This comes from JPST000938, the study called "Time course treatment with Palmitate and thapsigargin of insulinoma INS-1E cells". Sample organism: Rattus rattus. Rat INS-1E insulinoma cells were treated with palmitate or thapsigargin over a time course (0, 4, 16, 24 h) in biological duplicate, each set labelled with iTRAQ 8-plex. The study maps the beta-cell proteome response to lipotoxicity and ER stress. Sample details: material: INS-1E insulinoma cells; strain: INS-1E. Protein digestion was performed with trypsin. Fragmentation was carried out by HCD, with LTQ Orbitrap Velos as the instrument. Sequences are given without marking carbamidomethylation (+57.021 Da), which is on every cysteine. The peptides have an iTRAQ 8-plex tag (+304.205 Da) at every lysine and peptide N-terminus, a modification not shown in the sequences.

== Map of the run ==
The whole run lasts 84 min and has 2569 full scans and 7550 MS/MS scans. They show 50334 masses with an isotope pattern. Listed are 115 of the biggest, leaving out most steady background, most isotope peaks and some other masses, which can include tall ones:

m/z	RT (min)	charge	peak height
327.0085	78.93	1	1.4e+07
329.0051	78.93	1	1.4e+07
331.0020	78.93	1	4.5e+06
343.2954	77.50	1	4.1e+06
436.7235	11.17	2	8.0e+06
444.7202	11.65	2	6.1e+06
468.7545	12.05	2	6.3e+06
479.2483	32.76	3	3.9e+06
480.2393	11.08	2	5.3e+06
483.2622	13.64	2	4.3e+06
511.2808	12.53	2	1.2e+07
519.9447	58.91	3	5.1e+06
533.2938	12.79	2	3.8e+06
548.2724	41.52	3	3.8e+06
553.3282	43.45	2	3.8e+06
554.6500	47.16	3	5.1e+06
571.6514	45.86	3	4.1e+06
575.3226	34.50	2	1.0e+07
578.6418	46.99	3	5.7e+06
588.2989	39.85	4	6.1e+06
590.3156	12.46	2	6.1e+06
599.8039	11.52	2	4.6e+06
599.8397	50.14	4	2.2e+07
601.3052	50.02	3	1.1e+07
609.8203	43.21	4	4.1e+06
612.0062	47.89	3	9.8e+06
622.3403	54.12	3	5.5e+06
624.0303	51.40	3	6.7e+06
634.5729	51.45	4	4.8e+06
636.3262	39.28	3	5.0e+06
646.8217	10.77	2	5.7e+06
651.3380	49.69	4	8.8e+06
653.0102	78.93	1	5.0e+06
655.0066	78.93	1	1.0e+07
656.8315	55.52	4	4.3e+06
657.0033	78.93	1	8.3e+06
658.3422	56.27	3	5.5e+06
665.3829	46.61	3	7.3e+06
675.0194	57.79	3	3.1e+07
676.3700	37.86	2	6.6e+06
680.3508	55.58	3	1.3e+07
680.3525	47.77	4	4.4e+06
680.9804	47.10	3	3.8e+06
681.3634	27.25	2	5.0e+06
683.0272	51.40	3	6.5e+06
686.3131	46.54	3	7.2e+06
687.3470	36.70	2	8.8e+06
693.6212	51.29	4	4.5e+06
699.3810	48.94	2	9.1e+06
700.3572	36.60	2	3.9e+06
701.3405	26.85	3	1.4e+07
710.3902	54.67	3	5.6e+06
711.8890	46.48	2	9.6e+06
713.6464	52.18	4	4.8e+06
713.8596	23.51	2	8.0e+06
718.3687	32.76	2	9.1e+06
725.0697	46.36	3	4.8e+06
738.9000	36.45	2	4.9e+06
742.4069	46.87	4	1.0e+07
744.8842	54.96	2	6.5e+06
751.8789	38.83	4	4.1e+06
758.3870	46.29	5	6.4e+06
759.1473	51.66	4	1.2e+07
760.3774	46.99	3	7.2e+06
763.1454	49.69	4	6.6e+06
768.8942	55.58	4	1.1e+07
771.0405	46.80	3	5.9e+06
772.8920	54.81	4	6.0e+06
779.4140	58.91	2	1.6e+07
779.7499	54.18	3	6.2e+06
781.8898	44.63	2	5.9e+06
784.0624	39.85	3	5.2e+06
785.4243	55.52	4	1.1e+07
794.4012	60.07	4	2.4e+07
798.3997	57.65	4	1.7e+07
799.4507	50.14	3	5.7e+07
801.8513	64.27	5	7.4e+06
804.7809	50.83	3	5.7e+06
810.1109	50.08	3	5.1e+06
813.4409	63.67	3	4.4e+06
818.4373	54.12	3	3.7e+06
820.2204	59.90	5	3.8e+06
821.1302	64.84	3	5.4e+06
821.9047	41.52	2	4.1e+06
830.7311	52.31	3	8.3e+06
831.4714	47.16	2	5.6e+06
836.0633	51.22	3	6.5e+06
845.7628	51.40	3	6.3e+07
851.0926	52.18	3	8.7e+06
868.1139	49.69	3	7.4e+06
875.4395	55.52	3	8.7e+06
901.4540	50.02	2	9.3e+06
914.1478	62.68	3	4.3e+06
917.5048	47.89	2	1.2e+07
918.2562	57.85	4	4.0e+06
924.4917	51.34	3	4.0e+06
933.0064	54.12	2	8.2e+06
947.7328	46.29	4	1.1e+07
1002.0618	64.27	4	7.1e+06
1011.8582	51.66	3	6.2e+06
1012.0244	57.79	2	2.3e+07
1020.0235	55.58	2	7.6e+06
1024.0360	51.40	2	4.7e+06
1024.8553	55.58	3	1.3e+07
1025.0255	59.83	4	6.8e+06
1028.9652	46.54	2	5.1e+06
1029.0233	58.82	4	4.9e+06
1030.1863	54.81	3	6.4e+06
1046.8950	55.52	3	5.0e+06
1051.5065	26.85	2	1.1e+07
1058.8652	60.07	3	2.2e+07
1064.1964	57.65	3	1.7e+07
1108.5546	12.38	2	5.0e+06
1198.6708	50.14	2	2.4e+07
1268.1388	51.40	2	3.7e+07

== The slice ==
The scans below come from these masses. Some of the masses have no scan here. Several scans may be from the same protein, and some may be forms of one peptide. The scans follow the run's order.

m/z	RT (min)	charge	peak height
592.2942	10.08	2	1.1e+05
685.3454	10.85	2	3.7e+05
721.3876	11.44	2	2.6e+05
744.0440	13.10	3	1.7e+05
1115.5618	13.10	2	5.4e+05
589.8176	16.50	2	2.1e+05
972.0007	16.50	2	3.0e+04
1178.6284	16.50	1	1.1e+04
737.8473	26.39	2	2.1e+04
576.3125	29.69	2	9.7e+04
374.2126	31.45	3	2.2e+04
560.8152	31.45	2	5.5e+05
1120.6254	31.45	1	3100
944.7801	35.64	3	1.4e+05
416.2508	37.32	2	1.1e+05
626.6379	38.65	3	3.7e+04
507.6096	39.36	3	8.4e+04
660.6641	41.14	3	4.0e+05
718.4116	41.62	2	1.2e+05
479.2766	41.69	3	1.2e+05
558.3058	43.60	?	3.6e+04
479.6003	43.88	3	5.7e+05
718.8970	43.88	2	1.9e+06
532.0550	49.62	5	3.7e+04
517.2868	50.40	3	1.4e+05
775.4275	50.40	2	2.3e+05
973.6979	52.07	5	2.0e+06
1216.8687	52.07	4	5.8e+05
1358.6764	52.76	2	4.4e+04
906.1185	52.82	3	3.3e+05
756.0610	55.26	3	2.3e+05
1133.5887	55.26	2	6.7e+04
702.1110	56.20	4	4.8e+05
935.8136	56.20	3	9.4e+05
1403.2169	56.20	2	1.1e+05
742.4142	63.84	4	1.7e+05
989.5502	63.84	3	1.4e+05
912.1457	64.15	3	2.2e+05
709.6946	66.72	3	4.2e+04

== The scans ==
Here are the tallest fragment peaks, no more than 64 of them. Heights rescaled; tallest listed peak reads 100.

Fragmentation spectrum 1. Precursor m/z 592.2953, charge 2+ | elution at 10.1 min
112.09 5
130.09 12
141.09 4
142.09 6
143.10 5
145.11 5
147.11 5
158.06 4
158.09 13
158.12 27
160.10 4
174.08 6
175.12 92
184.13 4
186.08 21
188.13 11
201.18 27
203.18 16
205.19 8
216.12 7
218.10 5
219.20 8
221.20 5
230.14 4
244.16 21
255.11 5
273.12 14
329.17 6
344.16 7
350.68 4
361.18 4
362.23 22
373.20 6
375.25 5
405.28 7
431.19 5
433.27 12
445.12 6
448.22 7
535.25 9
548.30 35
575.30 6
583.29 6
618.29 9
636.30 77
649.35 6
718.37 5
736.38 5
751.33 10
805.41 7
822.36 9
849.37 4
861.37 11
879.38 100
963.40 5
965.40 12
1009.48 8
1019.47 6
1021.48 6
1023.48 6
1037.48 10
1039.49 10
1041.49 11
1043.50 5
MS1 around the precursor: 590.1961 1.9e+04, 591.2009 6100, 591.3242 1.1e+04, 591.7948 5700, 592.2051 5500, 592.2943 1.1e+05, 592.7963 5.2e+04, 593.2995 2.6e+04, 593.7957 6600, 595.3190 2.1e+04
Peak assignments:
| m/z | ion |
|---|---|
| 175.12 | y1 +R |
| 361.18 | y3 +AD |
| 448.22 | y4 +S |
| 535.25 | y5 +S |
| 636.30 | y6 +T |
| 751.33 | y7 +D |
| 822.36 | y8 +A |
| 362.23 | b1 +G |
| 433.27 | b2 +A |
| 548.30 | b3 +D |
| 649.35 | b4 +T |
| 736.38 | b5 +S |
| 1009.48 | b8 +SAD |
| 158.09 | y1-NH3 |
| 273.12 | y2-NH3 |
| 344.16 | y3-NH3 |
| 431.19 | y4-NH3 |
| 618.29 | y6-H2O |
| 718.37 | b5-H2O |
| 805.41 | b6-H2O |
| 405.28 | a2 |
| 583.29 | prec-H2O 2+ |
| 112.09 | R-NH3 immonium |
What it could be:
  GADTSSADR, almost certain, 99%
From: Kinesin-like protein KIF2A (Kif2a, Q9WV63, Rattus norvegicus) (or a close relative)

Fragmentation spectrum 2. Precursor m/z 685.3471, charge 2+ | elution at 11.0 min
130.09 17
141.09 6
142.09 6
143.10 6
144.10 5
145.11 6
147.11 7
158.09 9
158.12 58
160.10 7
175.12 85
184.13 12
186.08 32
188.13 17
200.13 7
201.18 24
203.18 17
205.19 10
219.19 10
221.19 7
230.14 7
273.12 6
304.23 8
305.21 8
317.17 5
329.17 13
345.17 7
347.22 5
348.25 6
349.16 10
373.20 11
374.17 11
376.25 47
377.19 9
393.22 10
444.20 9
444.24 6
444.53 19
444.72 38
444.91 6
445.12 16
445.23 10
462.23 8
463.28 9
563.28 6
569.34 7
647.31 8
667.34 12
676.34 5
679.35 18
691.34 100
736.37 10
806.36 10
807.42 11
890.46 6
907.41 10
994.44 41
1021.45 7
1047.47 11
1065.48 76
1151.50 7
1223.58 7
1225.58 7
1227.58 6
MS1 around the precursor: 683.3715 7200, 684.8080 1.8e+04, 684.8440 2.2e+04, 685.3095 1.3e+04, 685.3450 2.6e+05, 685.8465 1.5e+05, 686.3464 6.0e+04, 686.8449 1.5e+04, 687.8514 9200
Peak assignments:
| m/z | ion |
|---|---|
| 175.12 | y1 +R |
| 462.23 | y4 +ATD |
| 563.28 | y5 +T |
| 691.34 | y7 +GA |
| 806.36 | y8 +D |
| 907.41 | y9 +T |
| 994.44 | y10 +S |
| 376.25 | b1 +A |
| 463.28 | b2 +S |
| 679.35 | b4 +TD |
| 736.37 | b5 +G |
| 807.42 | b6 +A |
| 158.09 | y1-NH3 |
| 273.12 | y2-NH3 |
| 374.17 | y3-NH3 |
| 890.46 | b7-H2O |
| 348.25 | a1 |
| 676.34 | prec-H2O 2+ |
| 305.21 | cleaved tag |
What it could be:
  ASTDGATATDR, almost certain, 99%
From: Zinc finger CCCH-type containing 4 (Zc3h4, A0A8I6G746, Rattus norvegicus)

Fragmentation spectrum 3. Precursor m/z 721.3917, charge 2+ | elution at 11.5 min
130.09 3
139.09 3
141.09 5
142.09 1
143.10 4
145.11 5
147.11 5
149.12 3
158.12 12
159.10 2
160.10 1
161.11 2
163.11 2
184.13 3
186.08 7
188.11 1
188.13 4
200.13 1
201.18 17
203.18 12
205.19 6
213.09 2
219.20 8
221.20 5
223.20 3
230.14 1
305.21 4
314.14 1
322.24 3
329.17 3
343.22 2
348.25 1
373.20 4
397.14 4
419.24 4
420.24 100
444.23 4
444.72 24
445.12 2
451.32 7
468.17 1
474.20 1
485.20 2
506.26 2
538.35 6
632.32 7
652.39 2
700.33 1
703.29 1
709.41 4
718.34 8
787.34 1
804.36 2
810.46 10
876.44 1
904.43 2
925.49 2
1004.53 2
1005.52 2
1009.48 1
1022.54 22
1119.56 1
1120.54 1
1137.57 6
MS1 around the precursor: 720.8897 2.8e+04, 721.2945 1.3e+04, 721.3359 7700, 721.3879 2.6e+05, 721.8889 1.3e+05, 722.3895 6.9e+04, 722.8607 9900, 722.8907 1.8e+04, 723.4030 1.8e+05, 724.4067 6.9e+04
Peak assignments:
| m/z | ion |
|---|---|
| 451.32 | y1 +K |
| 538.35 | y2 +S |
| 652.39 | y3 +N |
| 709.41 | y4 +G |
| 810.46 | y5 +T |
| 925.49 | y6 +D |
| 1022.54 | y7 +P |
| 420.24 | b1 +D |
| 632.32 | b3 +PD |
| 904.43 | b6 +TGN |
| 1004.53 | y7-H2O |
| 1005.52 | y7-NH3 |
| 876.44 | a6 |
| 213.09 | int(PD) |
| 314.14 | int(PDT) |
| 485.20 | int(PDTGN) |
| 305.21 | cleaved tag |
What it could be:
  DPDTGNSK, almost certain, 99%
From: Splicing factor 3B subunit 4 (Sf3b4, Q6AYL5, Rattus norvegicus)

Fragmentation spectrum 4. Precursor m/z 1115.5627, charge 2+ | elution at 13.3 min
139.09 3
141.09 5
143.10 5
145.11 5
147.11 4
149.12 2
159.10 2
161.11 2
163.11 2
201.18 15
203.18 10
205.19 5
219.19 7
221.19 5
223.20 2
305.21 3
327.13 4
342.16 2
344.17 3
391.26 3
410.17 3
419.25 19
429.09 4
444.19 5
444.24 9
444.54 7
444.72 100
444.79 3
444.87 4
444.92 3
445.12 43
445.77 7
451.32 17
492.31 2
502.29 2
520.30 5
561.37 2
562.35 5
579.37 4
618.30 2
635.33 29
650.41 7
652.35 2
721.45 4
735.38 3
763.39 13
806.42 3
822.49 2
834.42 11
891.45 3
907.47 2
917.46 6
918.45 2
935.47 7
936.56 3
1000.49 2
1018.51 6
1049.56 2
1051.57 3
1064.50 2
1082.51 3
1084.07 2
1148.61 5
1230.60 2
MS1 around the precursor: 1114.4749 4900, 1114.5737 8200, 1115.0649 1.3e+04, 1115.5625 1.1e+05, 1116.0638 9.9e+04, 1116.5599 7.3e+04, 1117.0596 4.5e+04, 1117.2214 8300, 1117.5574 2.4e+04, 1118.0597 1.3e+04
Peak assignments:
| m/z | ion |
|---|---|
| 451.32 | y1 +K |
| 579.37 | y2 +Q |
| 650.41 | y3 +A |
| 721.45 | y4 +A |
| 822.49 | y5 +T |
| 1051.57 | y7 +DN |
| 1148.61 | y8 +P |
| 419.25 | b1 +N |
| 520.30 | b2 +T |
| 635.33 | b3 +D |
| 763.39 | b4 +Q |
| 834.42 | b5 +A |
| 935.47 | b6 +T |
| 1082.51 | b7 +M(+15.99) |
| 561.37 | y2-H2O |
| 562.35 | y2-NH3 |
| 502.29 | b2-H2O |
| 618.30 | b3-NH3 |
| 917.46 | b6-H2O |
| 918.45 | b6-NH3 |
| 1018.51 | b7-CH4SO |
| 1064.50 | b7-H2O |
| 1230.60 | b9-CH4SO |
| 391.26 | a1 |
| 492.31 | a2 |
| 735.38 | a4 |
| 806.42 | a5 |
| 907.47 | a6 |
| 327.13 | int(PDN) |
| 305.21 | cleaved tag |
What it could be:
  NTDQATM(+15.99)PDNTAAQK, almost certain, 99%
From: Myosin heavy chain 14 (Myh14, A0A8I6A9A3, Rattus norvegicus)

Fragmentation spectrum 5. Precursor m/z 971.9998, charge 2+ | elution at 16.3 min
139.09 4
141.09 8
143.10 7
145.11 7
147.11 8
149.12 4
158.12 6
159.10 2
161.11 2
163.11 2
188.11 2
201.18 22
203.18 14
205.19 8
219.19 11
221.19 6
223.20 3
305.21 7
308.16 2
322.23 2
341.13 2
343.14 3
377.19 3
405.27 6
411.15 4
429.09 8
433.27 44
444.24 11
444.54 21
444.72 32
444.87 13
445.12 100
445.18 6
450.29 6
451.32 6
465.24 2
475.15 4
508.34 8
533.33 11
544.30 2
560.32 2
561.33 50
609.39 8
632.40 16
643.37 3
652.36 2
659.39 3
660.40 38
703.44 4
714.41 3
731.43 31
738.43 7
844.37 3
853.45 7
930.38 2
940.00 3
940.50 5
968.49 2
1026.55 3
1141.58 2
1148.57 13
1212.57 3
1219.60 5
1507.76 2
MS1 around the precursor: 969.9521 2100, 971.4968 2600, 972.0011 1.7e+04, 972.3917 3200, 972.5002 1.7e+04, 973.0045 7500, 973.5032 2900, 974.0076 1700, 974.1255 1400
Peak assignments:
| m/z | ion |
|---|---|
| 451.32 | y1 +K |
| 508.34 | y2 +G |
| 609.39 | y3 +T |
| 738.43 | y4 +E |
| 853.45 | y5 +D |
| 1212.57 | y8 +PM(+15.99)D |
| 433.27 | b1 +Q |
| 561.33 | b2 +Q |
| 660.40 | b3 +V |
| 731.43 | b4 +A |
| 1148.57 | y8-CH4SO |
| 1219.60 | y9-CH4SO |
| 544.30 | b2-NH3 |
| 643.37 | b3-NH3 |
| 714.41 | b4-NH3 |
| 1026.55 | b7-CH4SO |
| 1141.58 | b8-CH4SO |
| 405.27 | a1 |
| 533.33 | a2 |
| 632.40 | a3 |
| 703.44 | a4 |
| 940.00 | prec-CH4SO 2+ |
| 475.15 | int(PM(+15.99)DD) |
| 305.21 | cleaved tag |
| 940.50 | prec-CH4SO 2+ M+1 |
What it could be:
  QQVAPM(+15.99)DDETGK, almost certain, 99%
From: Spectrin alpha chain, non-erythrocytic 1 (Sptan1, P16086, Rattus norvegicus)

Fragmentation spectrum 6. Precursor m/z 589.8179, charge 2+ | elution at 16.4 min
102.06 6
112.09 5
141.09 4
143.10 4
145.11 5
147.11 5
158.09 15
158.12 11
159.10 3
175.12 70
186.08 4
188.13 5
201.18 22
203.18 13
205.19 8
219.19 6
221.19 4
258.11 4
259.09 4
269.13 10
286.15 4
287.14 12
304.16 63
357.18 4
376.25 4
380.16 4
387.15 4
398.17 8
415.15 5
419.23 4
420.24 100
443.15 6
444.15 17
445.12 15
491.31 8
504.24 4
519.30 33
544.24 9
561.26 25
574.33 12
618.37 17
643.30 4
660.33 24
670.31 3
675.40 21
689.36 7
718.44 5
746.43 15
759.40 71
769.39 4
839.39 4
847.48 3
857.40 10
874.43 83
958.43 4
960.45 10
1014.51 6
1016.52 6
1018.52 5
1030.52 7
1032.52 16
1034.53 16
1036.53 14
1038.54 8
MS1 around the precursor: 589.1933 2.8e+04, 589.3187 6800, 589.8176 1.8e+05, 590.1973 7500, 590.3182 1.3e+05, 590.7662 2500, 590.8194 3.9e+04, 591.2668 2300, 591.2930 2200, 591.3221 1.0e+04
Peak assignments:
| m/z | ion |
|---|---|
| 175.12 | y1 +R |
| 304.16 | y2 +E |
| 504.24 | y4 +AE |
| 561.26 | y5 +G |
| 660.33 | y6 +V |
| 759.40 | y7 +V |
| 420.24 | b1 +D |
| 519.30 | b2 +V |
| 618.37 | b3 +V |
| 675.40 | b4 +G |
| 746.43 | b5 +A |
| 158.09 | y1-NH3 |
| 286.15 | y2-H2O |
| 287.14 | y2-NH3 |
| 544.24 | y5-NH3 |
| 643.30 | y6-NH3 |
| 491.31 | a2 |
| 718.44 | a5 |
| 258.11 | int(GAE) |
| 259.09 | int(EE) |
| 357.18 | int(VGAE) |
| 387.15 | int(GAEE) |
| 102.06 | E immonium |
| 112.09 | R-NH3 immonium |
What it could be:
  DVVGAEER, almost certain, 99%
From: NADH:ubiquinone oxidoreductase subunit V3 (Ndufv3, G3V644, Rattus norvegicus)

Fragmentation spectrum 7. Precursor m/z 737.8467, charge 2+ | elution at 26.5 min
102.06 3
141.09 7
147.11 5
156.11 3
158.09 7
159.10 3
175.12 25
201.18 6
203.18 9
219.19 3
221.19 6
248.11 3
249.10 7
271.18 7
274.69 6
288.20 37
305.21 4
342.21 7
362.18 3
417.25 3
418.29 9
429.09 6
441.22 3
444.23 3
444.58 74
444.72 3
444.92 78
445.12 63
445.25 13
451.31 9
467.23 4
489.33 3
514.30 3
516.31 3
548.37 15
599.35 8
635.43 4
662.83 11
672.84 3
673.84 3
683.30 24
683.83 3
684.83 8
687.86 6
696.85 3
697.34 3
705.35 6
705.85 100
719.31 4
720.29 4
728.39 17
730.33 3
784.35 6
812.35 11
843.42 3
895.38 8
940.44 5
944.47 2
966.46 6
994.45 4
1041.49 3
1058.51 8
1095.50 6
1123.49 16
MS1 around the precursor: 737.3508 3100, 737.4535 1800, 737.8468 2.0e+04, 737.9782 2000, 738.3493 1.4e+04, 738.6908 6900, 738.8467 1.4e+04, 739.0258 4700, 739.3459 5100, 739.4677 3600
Peak assignments: no assignments
What it could be: no confident match

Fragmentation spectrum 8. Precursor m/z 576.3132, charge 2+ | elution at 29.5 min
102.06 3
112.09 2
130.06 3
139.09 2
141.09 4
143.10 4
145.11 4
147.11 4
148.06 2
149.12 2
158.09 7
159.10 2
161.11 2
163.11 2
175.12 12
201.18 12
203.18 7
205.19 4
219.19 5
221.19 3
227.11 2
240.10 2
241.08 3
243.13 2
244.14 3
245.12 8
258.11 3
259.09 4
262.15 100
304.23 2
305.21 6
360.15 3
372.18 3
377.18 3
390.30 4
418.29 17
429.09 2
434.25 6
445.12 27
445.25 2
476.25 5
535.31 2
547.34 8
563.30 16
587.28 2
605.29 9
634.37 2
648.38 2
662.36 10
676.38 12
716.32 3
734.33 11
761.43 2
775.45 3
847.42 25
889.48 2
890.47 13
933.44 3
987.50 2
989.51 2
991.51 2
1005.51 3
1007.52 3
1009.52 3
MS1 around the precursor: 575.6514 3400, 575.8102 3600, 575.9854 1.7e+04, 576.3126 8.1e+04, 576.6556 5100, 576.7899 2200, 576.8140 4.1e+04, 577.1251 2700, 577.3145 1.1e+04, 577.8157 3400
Peak assignments:
| m/z | ion |
|---|---|
| 175.12 | y1 +R |
| 262.15 | y2 +S |
| 377.18 | y3 +D |
| 476.25 | y4 +V |
| 605.29 | y5 +E |
| 734.33 | y6 +E |
| 418.29 | b1 +I |
| 547.34 | b2 +E |
| 676.38 | b3 +E |
| 775.45 | b4 +V |
| 890.47 | b5 +D |
| 158.09 | y1-NH3 |
| 244.14 | y2-H2O |
| 245.12 | y2-NH3 |
| 360.15 | y3-NH3 |
| 587.28 | y5-H2O |
| 716.32 | y6-H2O |
| 390.30 | a1 |
| 648.38 | a3 |
| 241.08 | int(EE-H2O) |
| 259.09 | int(EE) |
| 102.06 | E immonium |
| 112.09 | R-NH3 immonium |
| 305.21 | cleaved tag |
What it could be:
  IEEVDSR, almost certain, 99%
From: SH3 and multiple ankyrin repeat domains protein 1 (Shank1, Q9WV48, Rattus norvegicus) (or a close relative)

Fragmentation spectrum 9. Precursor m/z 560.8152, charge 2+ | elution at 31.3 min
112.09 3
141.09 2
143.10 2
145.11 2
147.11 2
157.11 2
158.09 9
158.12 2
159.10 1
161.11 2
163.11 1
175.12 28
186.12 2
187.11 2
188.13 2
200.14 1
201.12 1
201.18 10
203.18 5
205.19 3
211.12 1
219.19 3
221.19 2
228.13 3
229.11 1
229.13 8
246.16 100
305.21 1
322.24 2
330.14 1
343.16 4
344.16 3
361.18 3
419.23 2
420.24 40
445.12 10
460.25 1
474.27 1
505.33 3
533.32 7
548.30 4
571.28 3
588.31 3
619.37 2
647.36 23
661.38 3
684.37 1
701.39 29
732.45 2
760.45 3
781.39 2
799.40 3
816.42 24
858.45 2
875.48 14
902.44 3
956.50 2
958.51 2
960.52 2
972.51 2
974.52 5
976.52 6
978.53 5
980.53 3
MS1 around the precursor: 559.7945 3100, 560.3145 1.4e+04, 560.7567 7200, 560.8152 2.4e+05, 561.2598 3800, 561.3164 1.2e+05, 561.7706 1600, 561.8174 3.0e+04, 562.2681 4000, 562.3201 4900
Peak assignments:
| m/z | ion |
|---|---|
| 175.12 | y1 +R |
| 246.16 | y2 +A |
| 361.18 | y3 +D |
| 474.27 | y4 +I |
| 588.31 | y5 +N |
| 701.39 | y6 +L |
| 420.24 | b1 +D |
| 533.32 | b2 +L |
| 647.36 | b3 +N |
| 760.45 | b4 +I |
| 875.48 | b5 +D |
| 157.11 | y1-H2O |
| 158.09 | y1-NH3 |
| 229.13 | y2-NH3 |
| 344.16 | y3-NH3 |
| 571.28 | y5-NH3 |
| 684.37 | y6-NH3 |
| 858.45 | b5-NH3 |
| 505.33 | a2 |
| 619.37 | a3 |
| 732.45 | a4 |
| 200.14 | int(LN-CO) |
| 201.12 | int(ID-CO) |
| 228.13 | int(LN) |
| 229.11 | int(ID) |
| 343.16 | int(NID) |
| 112.09 | R-NH3 immonium |
| 305.21 | cleaved tag |
What it could be:
  DLNIDAR, almost certain, 99%
From: WD repeat-containing protein 81 (Wdr81, D4A929, Rattus norvegicus)

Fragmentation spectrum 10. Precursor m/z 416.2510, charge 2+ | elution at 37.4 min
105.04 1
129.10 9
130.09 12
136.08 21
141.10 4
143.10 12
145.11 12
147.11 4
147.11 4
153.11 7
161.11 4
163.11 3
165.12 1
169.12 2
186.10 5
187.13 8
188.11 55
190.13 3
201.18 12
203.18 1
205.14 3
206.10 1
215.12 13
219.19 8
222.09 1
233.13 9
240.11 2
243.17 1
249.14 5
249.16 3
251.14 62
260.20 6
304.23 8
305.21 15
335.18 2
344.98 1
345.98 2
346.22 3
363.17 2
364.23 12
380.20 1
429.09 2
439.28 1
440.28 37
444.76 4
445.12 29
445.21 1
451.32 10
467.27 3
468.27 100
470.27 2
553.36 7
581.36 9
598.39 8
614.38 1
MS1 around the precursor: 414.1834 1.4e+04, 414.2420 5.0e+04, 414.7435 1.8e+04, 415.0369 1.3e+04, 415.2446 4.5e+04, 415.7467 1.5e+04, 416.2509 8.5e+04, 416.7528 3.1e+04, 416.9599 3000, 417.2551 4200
Peak assignments: no assignments
What it could be: none found

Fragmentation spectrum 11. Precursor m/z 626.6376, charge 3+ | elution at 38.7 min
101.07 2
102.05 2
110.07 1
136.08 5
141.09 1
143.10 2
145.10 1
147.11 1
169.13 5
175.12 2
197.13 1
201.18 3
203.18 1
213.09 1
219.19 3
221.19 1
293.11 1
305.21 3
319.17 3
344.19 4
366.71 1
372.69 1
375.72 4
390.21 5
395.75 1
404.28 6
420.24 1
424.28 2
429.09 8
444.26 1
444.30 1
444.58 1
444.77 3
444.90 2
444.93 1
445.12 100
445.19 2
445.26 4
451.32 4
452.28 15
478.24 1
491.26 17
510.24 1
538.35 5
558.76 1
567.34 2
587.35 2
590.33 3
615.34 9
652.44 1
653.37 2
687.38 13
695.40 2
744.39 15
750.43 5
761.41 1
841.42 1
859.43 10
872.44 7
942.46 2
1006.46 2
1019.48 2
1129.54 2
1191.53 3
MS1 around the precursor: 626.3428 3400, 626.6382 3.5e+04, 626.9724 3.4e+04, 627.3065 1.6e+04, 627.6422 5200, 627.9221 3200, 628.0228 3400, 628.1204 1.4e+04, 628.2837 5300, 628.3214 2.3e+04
Peak assignments: no assignments
What it could be: not identified

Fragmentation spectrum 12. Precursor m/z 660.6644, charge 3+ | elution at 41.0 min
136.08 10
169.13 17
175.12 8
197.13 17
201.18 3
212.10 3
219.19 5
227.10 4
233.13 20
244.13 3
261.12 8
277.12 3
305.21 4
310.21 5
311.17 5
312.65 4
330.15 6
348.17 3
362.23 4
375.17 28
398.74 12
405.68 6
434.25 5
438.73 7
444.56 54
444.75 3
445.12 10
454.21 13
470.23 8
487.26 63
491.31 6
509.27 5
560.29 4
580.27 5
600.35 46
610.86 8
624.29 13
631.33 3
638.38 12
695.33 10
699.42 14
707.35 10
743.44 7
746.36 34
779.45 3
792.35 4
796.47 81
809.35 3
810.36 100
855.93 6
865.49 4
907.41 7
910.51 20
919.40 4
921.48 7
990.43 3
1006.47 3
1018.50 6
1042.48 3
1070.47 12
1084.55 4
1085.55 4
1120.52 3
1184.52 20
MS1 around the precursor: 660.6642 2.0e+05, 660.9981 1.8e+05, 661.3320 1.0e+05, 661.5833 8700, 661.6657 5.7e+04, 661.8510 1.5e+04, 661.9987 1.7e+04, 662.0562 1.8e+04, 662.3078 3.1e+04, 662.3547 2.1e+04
Peak assignments:
| m/z | ion |
|---|---|
| 175.12 | y1 +R |
| 487.26 | y4 +PTN |
| 244.13 | y4 2+ |
| 600.35 | y5 +L |
| 699.42 | y6 +V |
| 796.47 | y7 +P |
| 398.74 | y7 2+ |
| 910.51 | y8 +N |
| 362.23 | b1 +G |
| 509.27 | b2 +M(+15.99) |
| 624.29 | b3 +D |
| 695.33 | b4 +A |
| 810.36 | b5 +D |
| 907.41 | b6 +P |
| 1070.47 | b7 +Y |
| 1184.52 | b8 +N |
| 470.23 | y4-NH3 |
| 779.45 | y7-NH3 |
| 560.29 | b3-CH4SO |
| 631.33 | b4-CH4SO |
| 746.36 | b5-CH4SO |
| 792.35 | b5-H2O |
| 1006.47 | b7-CH4SO |
| 1120.52 | b8-CH4SO |
| 1042.48 | a7 |
| 169.13 | int(PV-CO) |
| 197.13 | int(PV) |
| 212.10 | int(NP) |
| 233.13 | int(PY-CO) |
| 261.12 | int(PY) |
| 310.21 | int(PVL) |
| 311.17 | int(NPV) |
| 375.17 | int(PYN) |
| 136.08 | Y immonium |
| 305.21 | cleaved tag |
What it could be:
  GM(+15.99)DADPYNPVLPTNR, almost certain, 99%
From: RNA polymerase II-associated protein 3 (Rpap3, Q68FQ7, Rattus norvegicus)

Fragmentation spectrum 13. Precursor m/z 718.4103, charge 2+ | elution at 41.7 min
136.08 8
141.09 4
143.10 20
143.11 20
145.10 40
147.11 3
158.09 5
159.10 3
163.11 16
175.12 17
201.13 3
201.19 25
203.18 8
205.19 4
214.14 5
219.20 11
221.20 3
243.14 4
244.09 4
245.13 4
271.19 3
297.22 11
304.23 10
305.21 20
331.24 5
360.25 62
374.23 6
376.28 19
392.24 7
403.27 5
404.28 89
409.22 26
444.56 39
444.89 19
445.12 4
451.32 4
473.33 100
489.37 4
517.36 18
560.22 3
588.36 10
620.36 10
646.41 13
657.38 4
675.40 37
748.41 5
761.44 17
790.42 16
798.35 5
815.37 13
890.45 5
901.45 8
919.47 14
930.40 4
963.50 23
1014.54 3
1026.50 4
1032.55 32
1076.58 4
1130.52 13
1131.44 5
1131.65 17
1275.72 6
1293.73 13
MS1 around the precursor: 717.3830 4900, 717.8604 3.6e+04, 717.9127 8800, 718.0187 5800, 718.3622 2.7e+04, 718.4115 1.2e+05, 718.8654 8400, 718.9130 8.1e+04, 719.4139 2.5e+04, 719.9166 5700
Peak assignments:
| m/z | ion |
|---|---|
| 175.12 | y1 +R |
| 588.36 | y5 |
| 675.40 | y6 +S |
| 790.42 | y7 +D |
| 919.47 | y8 +E |
| 1032.55 | y9 +I |
| 404.28 | b1 +V |
| 517.36 | b2 +I |
| 646.41 | b3 +E |
| 761.44 | b4 +D |
| 158.09 | y1-NH3 |
| 657.38 | y6-H2O |
| 901.45 | y8-H2O |
| 1014.54 | y9-H2O |
| 376.28 | a1 |
| 489.37 | a2 |
| 305.21 | cleaved tag |
What it could be:
  VIEDSTGVRR, almost certain, 99%
From: Fibronectin type III domain containing 3B (Fndc3b, A0ABK0LL52, Rattus norvegicus)

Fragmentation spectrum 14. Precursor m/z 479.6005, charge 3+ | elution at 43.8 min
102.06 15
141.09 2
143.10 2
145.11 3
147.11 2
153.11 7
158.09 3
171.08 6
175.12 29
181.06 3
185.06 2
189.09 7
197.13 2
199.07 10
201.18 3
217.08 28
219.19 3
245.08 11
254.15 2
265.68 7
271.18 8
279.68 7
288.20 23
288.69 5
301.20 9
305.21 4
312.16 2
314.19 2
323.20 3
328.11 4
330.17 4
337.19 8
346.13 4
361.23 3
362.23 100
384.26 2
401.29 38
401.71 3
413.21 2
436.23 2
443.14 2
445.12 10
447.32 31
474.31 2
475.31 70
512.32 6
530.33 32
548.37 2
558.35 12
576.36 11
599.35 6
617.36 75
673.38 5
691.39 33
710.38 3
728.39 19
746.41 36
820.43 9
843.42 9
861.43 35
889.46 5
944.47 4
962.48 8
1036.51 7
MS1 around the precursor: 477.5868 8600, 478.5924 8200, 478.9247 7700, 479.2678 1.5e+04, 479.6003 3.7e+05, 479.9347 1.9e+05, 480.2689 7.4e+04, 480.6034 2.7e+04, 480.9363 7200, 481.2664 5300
Peak assignments:
| m/z | ion |
|---|---|
| 175.12 | y1 +R |
| 288.20 | y2 +L |
| 401.29 | y3 +I |
| 530.33 | y4 +E |
| 617.36 | y5 +S |
| 746.41 | y6 +E |
| 861.43 | y7 +D |
| 962.48 | y8 +T |
| 362.23 | b1 +G |
| 475.31 | b2 +L |
| 576.36 | b3 +T |
| 691.39 | b4 +D |
| 820.43 | b5 +E |
| 1036.51 | b7 +SE |
| 158.09 | y1-NH3 |
| 271.18 | y2-NH3 |
| 384.26 | y3-NH3 |
| 512.32 | y4-H2O |
| 599.35 | y5-H2O |
| 728.39 | y6-H2O |
| 843.42 | y7-H2O |
| 944.47 | y8-H2O |
| 558.35 | b3-H2O |
| 673.38 | b4-H2O |
| 889.46 | b6-H2O |
| 447.32 | a2 |
| 548.37 | a3 |
| 189.09 | int(TD-CO) |
| 199.07 | int(TD-H2O) |
| 217.08 | int(TD) |
| 245.08 | int(DE) |
| 312.16 | int(LTD-H2O) |
| 328.11 | int(TDE-H2O) |
| 330.17 | int(LTD) |
| 346.13 | int(TDE) |
| 102.06 | E immonium |
| 305.21 | cleaved tag |
What it could be:
  GLTDESEILR, almost certain, 99%
From: HID1 domain containing (Hid1, D4A0C3, Rattus norvegicus)

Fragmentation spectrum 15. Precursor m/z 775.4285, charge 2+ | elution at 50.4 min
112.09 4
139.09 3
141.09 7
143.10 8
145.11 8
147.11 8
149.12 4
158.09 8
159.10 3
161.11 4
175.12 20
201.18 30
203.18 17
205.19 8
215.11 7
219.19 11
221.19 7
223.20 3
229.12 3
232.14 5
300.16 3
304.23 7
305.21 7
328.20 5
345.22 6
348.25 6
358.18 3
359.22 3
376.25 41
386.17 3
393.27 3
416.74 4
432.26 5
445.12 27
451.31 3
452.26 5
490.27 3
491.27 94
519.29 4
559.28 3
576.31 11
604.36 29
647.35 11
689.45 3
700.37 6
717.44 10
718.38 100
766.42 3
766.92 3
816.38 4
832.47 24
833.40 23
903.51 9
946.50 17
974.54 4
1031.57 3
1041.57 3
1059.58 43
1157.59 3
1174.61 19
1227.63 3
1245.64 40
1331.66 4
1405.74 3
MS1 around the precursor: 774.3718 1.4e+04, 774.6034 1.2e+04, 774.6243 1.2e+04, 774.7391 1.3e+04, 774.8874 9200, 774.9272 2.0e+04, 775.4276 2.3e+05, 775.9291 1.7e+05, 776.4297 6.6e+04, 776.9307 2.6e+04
Peak assignments:
| m/z | ion |
|---|---|
| 175.12 | y1 +R |
| 232.14 | y2 +G |
| 345.22 | y3 +L |
| 432.26 | y4 +S |
| 519.29 | y5 +S |
| 576.31 | y6 +G |
| 647.35 | y7 +A |
| 718.38 | y8 +A |
| 833.40 | y9 +D |
| 946.50 | y10 +I |
| 1059.58 | y11 +L |
| 1174.61 | y12 +D |
| 376.25 | b1 +A |
| 491.27 | b2 +D |
| 604.36 | b3 +L |
| 717.44 | b4 +I |
| 832.47 | b5 +D |
| 903.51 | b6 +A |
| 974.54 | b7 +A |
| 1031.57 | b8 +G |
| 158.09 | y1-NH3 |
| 215.11 | y2-NH3 |
| 328.20 | y3-NH3 |
| 559.28 | y6-NH3 |
| 700.37 | y8-H2O |
| 816.38 | y9-NH3 |
| 1041.57 | y11-H2O |
| 1157.59 | y12-NH3 |
| 348.25 | a1 |
| 689.45 | a4 |
| 766.42 | prec-H2O 2+ |
| 766.92 | prec-NH3 2+ |
| 229.12 | int(DL) |
| 300.16 | int(IDA) |
| 112.09 | R-NH3 immonium |
| 305.21 | cleaved tag |
What it could be:
  ADLIDAAGSSLGR, almost certain, 99%
From: HECT domain E3 ubiquitin protein ligase 4 (Hectd4, A0A8I5ZZM0, Rattus norvegicus)

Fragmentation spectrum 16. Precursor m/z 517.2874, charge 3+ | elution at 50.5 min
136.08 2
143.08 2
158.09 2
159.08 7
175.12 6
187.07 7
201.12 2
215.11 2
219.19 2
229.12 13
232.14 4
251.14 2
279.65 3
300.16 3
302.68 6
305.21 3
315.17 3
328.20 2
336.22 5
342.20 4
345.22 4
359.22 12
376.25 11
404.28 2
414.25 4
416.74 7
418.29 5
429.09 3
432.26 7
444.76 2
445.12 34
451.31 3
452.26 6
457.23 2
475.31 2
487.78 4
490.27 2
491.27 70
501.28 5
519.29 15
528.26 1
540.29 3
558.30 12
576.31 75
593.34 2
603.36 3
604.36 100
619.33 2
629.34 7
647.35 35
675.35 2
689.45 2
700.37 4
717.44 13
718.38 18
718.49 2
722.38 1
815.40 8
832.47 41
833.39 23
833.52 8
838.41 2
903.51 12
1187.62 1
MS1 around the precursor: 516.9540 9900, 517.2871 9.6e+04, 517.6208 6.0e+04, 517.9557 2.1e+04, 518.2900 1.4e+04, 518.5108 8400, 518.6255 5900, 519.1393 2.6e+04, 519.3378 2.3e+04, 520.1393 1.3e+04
The same neutral mass as scan 15, in a different charge state and at about the same time. Recurring here: scan 15's y2, y3, y4, y5, y6, y7, y8 and y9.
Peak assignments:
| m/z | ion |
|---|---|
| 175.12 | y1 +R |
| 232.14 | y2 +G |
| 345.22 | y3 +L |
| 432.26 | y4 +S |
| 519.29 | y5 +S |
| 576.31 | y6 +G |
| 647.35 | y7 +A |
| 718.38 | y8 +A |
| 833.39 | y9 +D |
| 376.25 | b1 +A |
| 491.27 | b2 +D |
| 604.36 | b3 +L |
| 717.44 | b4 +I |
| 832.47 | b5 +D |
| 903.51 | b6 +A |
| 158.09 | y1-NH3 |
| 215.11 | y2-NH3 |
| 328.20 | y3-NH3 |
| 414.25 | y4-H2O |
| 501.28 | y5-H2O |
| 251.14 | y5-H2O 2+ |
| 558.30 | y6-H2O |
| 279.65 | y6-H2O 2+ |
| 629.34 | y7-H2O |
| 315.17 | y7-H2O 2+ |
| 700.37 | y8-H2O |
| 815.40 | y9-H2O |
| 1187.62 | b10-H2O |
| 689.45 | a4 |
| 143.08 | int(AA) |
| 159.08 | int(DA-CO) |
| 187.07 | int(DA) |
| 201.12 | int(SL) |
| 229.12 | int(DL) |
| 300.16 | int(IDA) |
| 342.20 | int(DLI) |
| 457.23 | int(DLID) |
| 305.21 | cleaved tag |
What it could be:
  ADLIDAAGSSLGR, almost certain, 99%
From: HECT domain E3 ubiquitin protein ligase 4 (Hectd4, A0A8I5ZZM0, Rattus norvegicus)

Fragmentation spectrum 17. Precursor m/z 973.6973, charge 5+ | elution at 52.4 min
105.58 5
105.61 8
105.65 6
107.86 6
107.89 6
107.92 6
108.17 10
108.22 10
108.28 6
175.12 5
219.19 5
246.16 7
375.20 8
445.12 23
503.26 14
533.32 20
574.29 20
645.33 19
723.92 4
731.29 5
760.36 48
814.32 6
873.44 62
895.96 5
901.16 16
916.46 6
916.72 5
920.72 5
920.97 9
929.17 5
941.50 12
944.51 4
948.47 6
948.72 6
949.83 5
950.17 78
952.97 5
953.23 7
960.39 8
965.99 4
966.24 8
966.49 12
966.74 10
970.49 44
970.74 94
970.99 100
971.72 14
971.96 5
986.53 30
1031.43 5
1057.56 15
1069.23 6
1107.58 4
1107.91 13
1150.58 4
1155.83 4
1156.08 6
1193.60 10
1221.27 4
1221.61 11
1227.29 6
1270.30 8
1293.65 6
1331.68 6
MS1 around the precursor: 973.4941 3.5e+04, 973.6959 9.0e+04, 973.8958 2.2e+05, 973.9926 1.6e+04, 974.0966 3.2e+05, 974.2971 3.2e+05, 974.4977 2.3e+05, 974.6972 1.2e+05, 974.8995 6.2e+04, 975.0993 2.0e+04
Peak assignments:
| m/z | ion |
|---|---|
| 175.12 | y1 +R |
| 246.16 | y2 +A |
| 375.20 | y3 +E |
| 503.26 | y4 +Q |
| 574.29 | y5 +A |
| 645.33 | y6 +A |
| 760.36 | y7 +D |
| 873.44 | y8 +I |
| 986.53 | y9 +I |
| 1057.56 | y10 +A |
| 533.32 | b2 +EV |
| 723.92 | b10 2+ |
| 901.16 | b19 3+ |
| 950.17 | b20 3+ +M(+15.99) |
| 1069.23 | b23 3+ +PPY |
| 1107.58 | b24 3+ +D |
| 1150.58 | b25 3+ +E |
| 1193.60 | b26 3+ +E |
| 1227.29 | b27 3+ +T |
| 1293.65 | b29 3+ +QA |
| 731.29 | int(PPYDEE) |
| 1107.91 | b24 3+ M+1 |
What it could be:
  EVPPPQQPLRPPSPAEDEKM(+15.99)PPYDEETQAIIDAAQEAR, almost certain, 98%
From: Glucosidase 2 subunit beta (Prkcsh, F7EM53, Rattus norvegicus)

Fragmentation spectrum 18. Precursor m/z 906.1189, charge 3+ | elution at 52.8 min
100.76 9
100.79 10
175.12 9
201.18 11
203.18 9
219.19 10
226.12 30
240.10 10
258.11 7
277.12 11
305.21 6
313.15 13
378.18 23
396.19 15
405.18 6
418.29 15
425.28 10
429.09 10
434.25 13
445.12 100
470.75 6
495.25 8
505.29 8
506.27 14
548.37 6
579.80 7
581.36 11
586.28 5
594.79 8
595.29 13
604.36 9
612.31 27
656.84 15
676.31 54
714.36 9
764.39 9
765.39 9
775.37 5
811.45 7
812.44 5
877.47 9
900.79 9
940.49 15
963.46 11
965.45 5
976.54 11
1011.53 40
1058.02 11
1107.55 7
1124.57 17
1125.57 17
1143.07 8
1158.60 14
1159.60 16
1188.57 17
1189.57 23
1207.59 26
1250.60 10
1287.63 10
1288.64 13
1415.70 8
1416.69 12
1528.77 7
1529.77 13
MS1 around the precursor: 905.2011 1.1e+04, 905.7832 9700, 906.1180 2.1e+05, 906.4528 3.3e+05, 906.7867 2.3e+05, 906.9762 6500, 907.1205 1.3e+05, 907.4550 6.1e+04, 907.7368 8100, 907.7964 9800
Peak assignments:
| m/z | ion |
|---|---|
| 175.12 | y1 +R |
| 676.31 | y5 |
| 775.37 | y6 +V |
| 963.46 | y8 +ST |
| 1188.57 | y10 +PQ |
| 594.79 | y10 2+ |
| 418.29 | b1 +L |
| 581.36 | b2 +Y |
| 811.45 | b4 +TE |
| 940.49 | b5 +E |
| 1011.53 | b6 +A |
| 1158.60 | b7 +F |
| 1287.63 | b8 +E |
| 1415.70 | b9 +Q |
| 1528.77 | b10 +L |
| 612.31 | y5-CH4SO |
| 1124.57 | y10-CH4SO |
| 313.15 | int(PQS) |
| 405.18 | int(FEQ) |
| 305.21 | cleaved tag |
| 812.44 | b4 M+1 |
| 1125.57 | y10-CH4SO M+1 |
| 1159.60 | b7 M+1 |
| 1189.57 | y10 M+1 |
| 1288.64 | b8 M+1 |
| 1416.69 | b9 M+1 |
What it could be:
  LYTEEAFEQLPQSTVPEM(+15.99)QR, almost certain, 99%
From: Probable ATP-dependent RNA helicase DHX35 (Dhx35, A0A0G2JTM6, Rattus norvegicus)

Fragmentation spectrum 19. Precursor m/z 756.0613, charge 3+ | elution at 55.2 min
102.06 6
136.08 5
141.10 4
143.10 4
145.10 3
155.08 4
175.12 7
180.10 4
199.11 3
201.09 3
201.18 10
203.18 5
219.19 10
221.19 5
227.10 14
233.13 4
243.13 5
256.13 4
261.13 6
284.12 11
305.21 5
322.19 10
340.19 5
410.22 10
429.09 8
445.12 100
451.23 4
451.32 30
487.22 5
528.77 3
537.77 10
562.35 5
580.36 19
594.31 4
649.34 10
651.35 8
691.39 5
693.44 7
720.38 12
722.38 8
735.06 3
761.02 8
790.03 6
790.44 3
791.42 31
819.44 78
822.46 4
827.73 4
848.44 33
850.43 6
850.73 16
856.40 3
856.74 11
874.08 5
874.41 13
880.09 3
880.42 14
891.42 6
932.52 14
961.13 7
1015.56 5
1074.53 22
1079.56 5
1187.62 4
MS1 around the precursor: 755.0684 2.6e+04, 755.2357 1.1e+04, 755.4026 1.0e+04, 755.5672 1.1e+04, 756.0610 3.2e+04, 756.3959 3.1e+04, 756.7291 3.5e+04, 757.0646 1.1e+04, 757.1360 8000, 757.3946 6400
Peak assignments:
| m/z | ion |
|---|---|
| 175.12 | y1 +R |
| 322.19 | y2 +F |
| 451.23 | y3 +E |
| 651.35 | y5 +SI |
| 722.38 | y6 +A |
| 819.44 | y7 +P |
| 410.22 | y7 2+ |
| 932.52 | y8 +L |
| 1079.56 | y9 +M(+15.99) |
| 649.34 | b3 +TQD |
| 720.38 | b4 +A |
| 791.42 | b5 +A |
| 848.44 | b6 +G |
| 1074.53 | b8 +PE |
| 1187.62 | b9 +L |
| 1015.56 | y9-CH4SO |
| 256.13 | int(PAS) |
| 284.12 | int(GPE) |
| 340.19 | int(PEL) |
| 487.22 | int(PELM(+15.99)) |
| 102.06 | E immonium |
| 305.21 | cleaved tag |
What it could be:
  TQDAAGPELM(+15.99)LPASIEFR, almost certain, 99%
From: Afadin (Afdn, O35889, Rattus norvegicus)

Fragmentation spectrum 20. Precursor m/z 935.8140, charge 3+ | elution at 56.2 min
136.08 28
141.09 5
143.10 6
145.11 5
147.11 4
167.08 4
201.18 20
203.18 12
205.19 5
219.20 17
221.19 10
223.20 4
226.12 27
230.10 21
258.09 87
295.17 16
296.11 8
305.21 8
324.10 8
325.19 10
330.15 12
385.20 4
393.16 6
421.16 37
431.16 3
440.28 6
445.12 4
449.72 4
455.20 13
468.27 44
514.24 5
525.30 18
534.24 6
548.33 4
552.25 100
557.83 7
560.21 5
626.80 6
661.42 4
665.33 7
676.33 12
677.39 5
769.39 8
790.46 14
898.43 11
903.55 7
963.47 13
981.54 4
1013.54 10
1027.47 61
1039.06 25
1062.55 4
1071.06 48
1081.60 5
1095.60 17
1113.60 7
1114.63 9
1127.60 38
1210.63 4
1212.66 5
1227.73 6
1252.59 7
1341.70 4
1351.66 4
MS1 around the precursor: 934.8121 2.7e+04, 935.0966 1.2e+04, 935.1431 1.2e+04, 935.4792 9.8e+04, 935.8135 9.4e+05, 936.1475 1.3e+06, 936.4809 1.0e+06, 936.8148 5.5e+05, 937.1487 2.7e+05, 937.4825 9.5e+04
Peak assignments:
| m/z | ion |
|---|---|
| 295.17 | y2 +YL |
| 455.20 | y3 +C |
| 552.25 | y4 +P |
| 665.33 | y5 +L |
| 1212.66 | y7 +KD |
| 1341.70 | y8 +E |
| 468.27 | b1 +Y |
| 525.30 | b2 +G |
| 769.39 | b4 +PM(+15.99) |
| 898.43 | b5 +E |
| 1027.47 | b6 +E |
| 1252.59 | b8 +PQ |
| 1351.66 | b9 +V |
| 1013.54 | b12 2+ +IEK |
| 1071.06 | b13 2+ +D |
| 1127.60 | b14 2+ +L |
| 534.24 | y4-H2O |
| 963.47 | b6-CH4SO |
| 1062.55 | b13-NH3 2+ |
| 440.28 | a1 |
| 226.12 | int(PQ) |
| 230.10 | int(PC-CO) |
| 258.09 | int(PC) |
| 296.11 | int(CY-CO) |
| 324.10 | int(CY) |
| 325.19 | int(PQV) |
| 421.16 | int(PCY) |
| 431.16 | int(GPM(+15.99)E) |
| 548.33 | int(KD) |
| 661.42 | int(KDL) |
| 790.46 | int(IEKD) |
| 136.08 | Y immonium |
| 305.21 | cleaved tag |
What it could be:
  YGPM(+15.99)EEPQVIEKDLPCYL, almost certain, 99%
From: Phospholipid hydroperoxide glutathione peroxidase (Gpx4, P36970, Rattus norvegicus)

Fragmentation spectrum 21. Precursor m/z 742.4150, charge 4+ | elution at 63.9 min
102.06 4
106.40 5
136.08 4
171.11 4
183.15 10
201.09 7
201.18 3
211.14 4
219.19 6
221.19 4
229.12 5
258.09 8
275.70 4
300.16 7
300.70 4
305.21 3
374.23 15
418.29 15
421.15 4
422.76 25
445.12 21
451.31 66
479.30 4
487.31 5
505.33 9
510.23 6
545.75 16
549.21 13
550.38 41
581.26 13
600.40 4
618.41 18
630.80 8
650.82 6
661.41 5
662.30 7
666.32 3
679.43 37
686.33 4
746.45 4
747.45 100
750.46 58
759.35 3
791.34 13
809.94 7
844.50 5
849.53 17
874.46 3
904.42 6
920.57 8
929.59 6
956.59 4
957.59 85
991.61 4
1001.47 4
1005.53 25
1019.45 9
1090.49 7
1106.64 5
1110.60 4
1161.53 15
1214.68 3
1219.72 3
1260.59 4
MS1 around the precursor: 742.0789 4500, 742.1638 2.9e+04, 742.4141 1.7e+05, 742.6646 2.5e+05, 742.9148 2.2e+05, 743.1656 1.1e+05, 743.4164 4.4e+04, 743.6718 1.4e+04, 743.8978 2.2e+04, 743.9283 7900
Peak assignments:
| m/z | ion |
|---|---|
| 451.31 | y1 +K |
| 550.38 | y2 +V |
| 275.70 | y2 2+ |
| 679.43 | y3 +E |
| 750.46 | y4 +A |
| 849.53 | y5 +V |
| 920.57 | y6 +A |
| 991.61 | y7 +A |
| 1106.64 | y8 +D |
| 1219.72 | y9 +L |
| 1005.53 | y15 2+ |
| 1110.60 | y17 2+ +PL |
| 418.29 | b1 +L |
| 505.33 | b2 +S |
| 618.41 | b3 +L |
| 747.45 | b4 +E |
| 844.50 | b5 +P |
| 957.59 | b6 +L |
| 1214.68 | b8 +PC |
| 661.41 | y3-H2O |
| 487.31 | b2-H2O |
| 600.40 | b3-H2O |
| 929.59 | a6 |
| 171.11 | int(AV) |
| 183.15 | int(PL-CO) |
| 201.09 | int(AE) |
| 211.14 | int(PL) |
| 229.12 | int(LD) |
| 258.09 | int(PC) |
| 300.16 | int(LDA) |
| 421.15 | int(PCY) |
| 549.21 | int(PCYQ) |
| 662.30 | int(PCYQL) |
| 759.35 | int(PLPCYQ) |
| 791.34 | int(PCYQLE) |
| 102.06 | E immonium |
| 136.08 | Y immonium |
| 305.21 | cleaved tag |
What it could be:
  LSLEPLPCYQLELDAAVAEVK, almost certain, 99%
From: NudC domain-containing protein 1 (Nudcd1, A0A9K3Y8F7, Rattus norvegicus)

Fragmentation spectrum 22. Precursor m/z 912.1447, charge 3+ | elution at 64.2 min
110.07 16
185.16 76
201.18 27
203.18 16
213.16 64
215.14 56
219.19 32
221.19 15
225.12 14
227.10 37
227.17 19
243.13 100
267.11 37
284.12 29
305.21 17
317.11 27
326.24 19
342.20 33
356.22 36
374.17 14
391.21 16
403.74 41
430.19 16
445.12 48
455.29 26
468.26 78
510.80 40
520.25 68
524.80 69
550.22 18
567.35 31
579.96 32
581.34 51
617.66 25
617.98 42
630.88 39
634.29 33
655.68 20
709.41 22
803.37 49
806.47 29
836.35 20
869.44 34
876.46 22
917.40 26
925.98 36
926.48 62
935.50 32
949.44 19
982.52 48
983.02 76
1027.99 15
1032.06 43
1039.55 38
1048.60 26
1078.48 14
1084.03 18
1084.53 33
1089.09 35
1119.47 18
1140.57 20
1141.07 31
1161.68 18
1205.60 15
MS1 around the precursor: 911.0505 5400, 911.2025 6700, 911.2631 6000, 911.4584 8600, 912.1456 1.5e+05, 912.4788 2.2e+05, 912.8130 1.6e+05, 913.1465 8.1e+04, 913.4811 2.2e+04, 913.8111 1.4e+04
Peak assignments: no assignments
What it could be: no confident match

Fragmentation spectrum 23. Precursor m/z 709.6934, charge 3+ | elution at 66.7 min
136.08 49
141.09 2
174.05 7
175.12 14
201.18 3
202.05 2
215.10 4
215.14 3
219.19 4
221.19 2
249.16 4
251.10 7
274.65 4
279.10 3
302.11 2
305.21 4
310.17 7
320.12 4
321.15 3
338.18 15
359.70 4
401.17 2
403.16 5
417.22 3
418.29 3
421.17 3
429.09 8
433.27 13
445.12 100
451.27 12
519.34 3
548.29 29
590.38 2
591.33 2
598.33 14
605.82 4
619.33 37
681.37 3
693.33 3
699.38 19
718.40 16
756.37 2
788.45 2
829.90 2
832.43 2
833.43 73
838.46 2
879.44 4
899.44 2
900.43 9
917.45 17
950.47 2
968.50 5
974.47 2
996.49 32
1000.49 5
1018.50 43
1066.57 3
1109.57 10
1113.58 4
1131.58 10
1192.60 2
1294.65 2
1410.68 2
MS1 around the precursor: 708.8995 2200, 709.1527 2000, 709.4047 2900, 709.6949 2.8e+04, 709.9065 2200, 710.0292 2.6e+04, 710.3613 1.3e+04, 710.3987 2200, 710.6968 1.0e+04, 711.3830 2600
Peak assignments: no assignments
What it could be: unassigned

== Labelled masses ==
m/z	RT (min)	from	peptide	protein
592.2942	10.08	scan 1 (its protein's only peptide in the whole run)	GADTSSADR	Kif2a (or a close relative) (rests on one peptide)
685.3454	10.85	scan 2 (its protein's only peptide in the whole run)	ASTDGATATDR	Zc3h4 (rests on one peptide)
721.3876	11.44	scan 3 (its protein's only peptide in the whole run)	DPDTGNSK	Sf3b4 (rests on one peptide)
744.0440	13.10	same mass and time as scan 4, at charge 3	NTDQATM(+15.99)PDNTAAQK	Myh14
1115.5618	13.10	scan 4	NTDQATM(+15.99)PDNTAAQK	Myh14
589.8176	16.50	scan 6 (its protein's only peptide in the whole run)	DVVGAEER	Ndufv3 (rests on one peptide)
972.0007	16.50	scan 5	QQVAPM(+15.99)DDETGK	Sptan1
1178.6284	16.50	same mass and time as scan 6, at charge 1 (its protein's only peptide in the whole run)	DVVGAEER	Ndufv3 (rests on one peptide)
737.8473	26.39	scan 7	unassigned	-
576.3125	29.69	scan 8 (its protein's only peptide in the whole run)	IEEVDSR	Shank1 (or a close relative) (rests on one peptide)
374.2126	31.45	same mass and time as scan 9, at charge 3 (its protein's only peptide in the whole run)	DLNIDAR	Wdr81 (rests on one peptide)
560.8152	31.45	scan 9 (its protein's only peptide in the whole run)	DLNIDAR	Wdr81 (rests on one peptide)
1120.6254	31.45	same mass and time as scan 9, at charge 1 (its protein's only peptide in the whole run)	DLNIDAR	Wdr81 (rests on one peptide)
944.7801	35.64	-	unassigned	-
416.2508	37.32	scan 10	unassigned	-
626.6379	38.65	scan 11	unassigned	-
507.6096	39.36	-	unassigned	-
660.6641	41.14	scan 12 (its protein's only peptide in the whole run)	GM(+15.99)DADPYNPVLPTNR	Rpap3 (rests on one peptide)
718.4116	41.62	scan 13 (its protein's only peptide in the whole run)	VIEDSTGVRR	Fndc3b (rests on one peptide)
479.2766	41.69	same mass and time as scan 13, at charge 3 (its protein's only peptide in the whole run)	VIEDSTGVRR	Fndc3b (rests on one peptide)
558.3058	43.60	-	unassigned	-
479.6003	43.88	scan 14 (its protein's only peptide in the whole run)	GLTDESEILR	Hid1 (rests on one peptide)
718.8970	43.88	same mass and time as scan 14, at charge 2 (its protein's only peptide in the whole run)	GLTDESEILR	Hid1 (rests on one peptide)
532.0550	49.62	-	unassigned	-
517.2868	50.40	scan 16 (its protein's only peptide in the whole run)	ADLIDAAGSSLGR	Hectd4 (rests on one peptide)
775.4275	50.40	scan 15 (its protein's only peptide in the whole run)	ADLIDAAGSSLGR	Hectd4 (rests on one peptide)
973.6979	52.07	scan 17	EVPPPQQPLRPPSPAEDEKM(+15.99)PPYDEETQAIIDAAQEAR	Prkcsh
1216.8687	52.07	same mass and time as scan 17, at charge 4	EVPPPQQPLRPPSPAEDEKM(+15.99)PPYDEETQAIIDAAQEAR	Prkcsh
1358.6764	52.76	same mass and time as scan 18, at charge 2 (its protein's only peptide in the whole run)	LYTEEAFEQLPQSTVPEM(+15.99)QR	Dhx35 (rests on one peptide)
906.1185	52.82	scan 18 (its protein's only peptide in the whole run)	LYTEEAFEQLPQSTVPEM(+15.99)QR	Dhx35 (rests on one peptide)
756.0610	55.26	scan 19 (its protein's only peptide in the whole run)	TQDAAGPELM(+15.99)LPASIEFR	Afdn (rests on one peptide)
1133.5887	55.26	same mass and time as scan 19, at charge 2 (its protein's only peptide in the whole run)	TQDAAGPELM(+15.99)LPASIEFR	Afdn (rests on one peptide)
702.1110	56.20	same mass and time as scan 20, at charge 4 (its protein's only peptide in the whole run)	YGPM(+15.99)EEPQVIEKDLPCYL	Gpx4 (rests on one peptide)
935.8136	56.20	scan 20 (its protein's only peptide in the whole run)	YGPM(+15.99)EEPQVIEKDLPCYL	Gpx4 (rests on one peptide)
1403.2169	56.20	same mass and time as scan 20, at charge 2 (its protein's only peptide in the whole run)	YGPM(+15.99)EEPQVIEKDLPCYL	Gpx4 (rests on one peptide)
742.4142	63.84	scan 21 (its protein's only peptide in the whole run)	LSLEPLPCYQLELDAAVAEVK	Nudcd1 (rests on one peptide)
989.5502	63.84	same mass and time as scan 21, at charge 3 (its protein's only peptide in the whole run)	LSLEPLPCYQLELDAAVAEVK	Nudcd1 (rests on one peptide)
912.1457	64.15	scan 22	unassigned	-
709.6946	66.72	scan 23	unassigned	-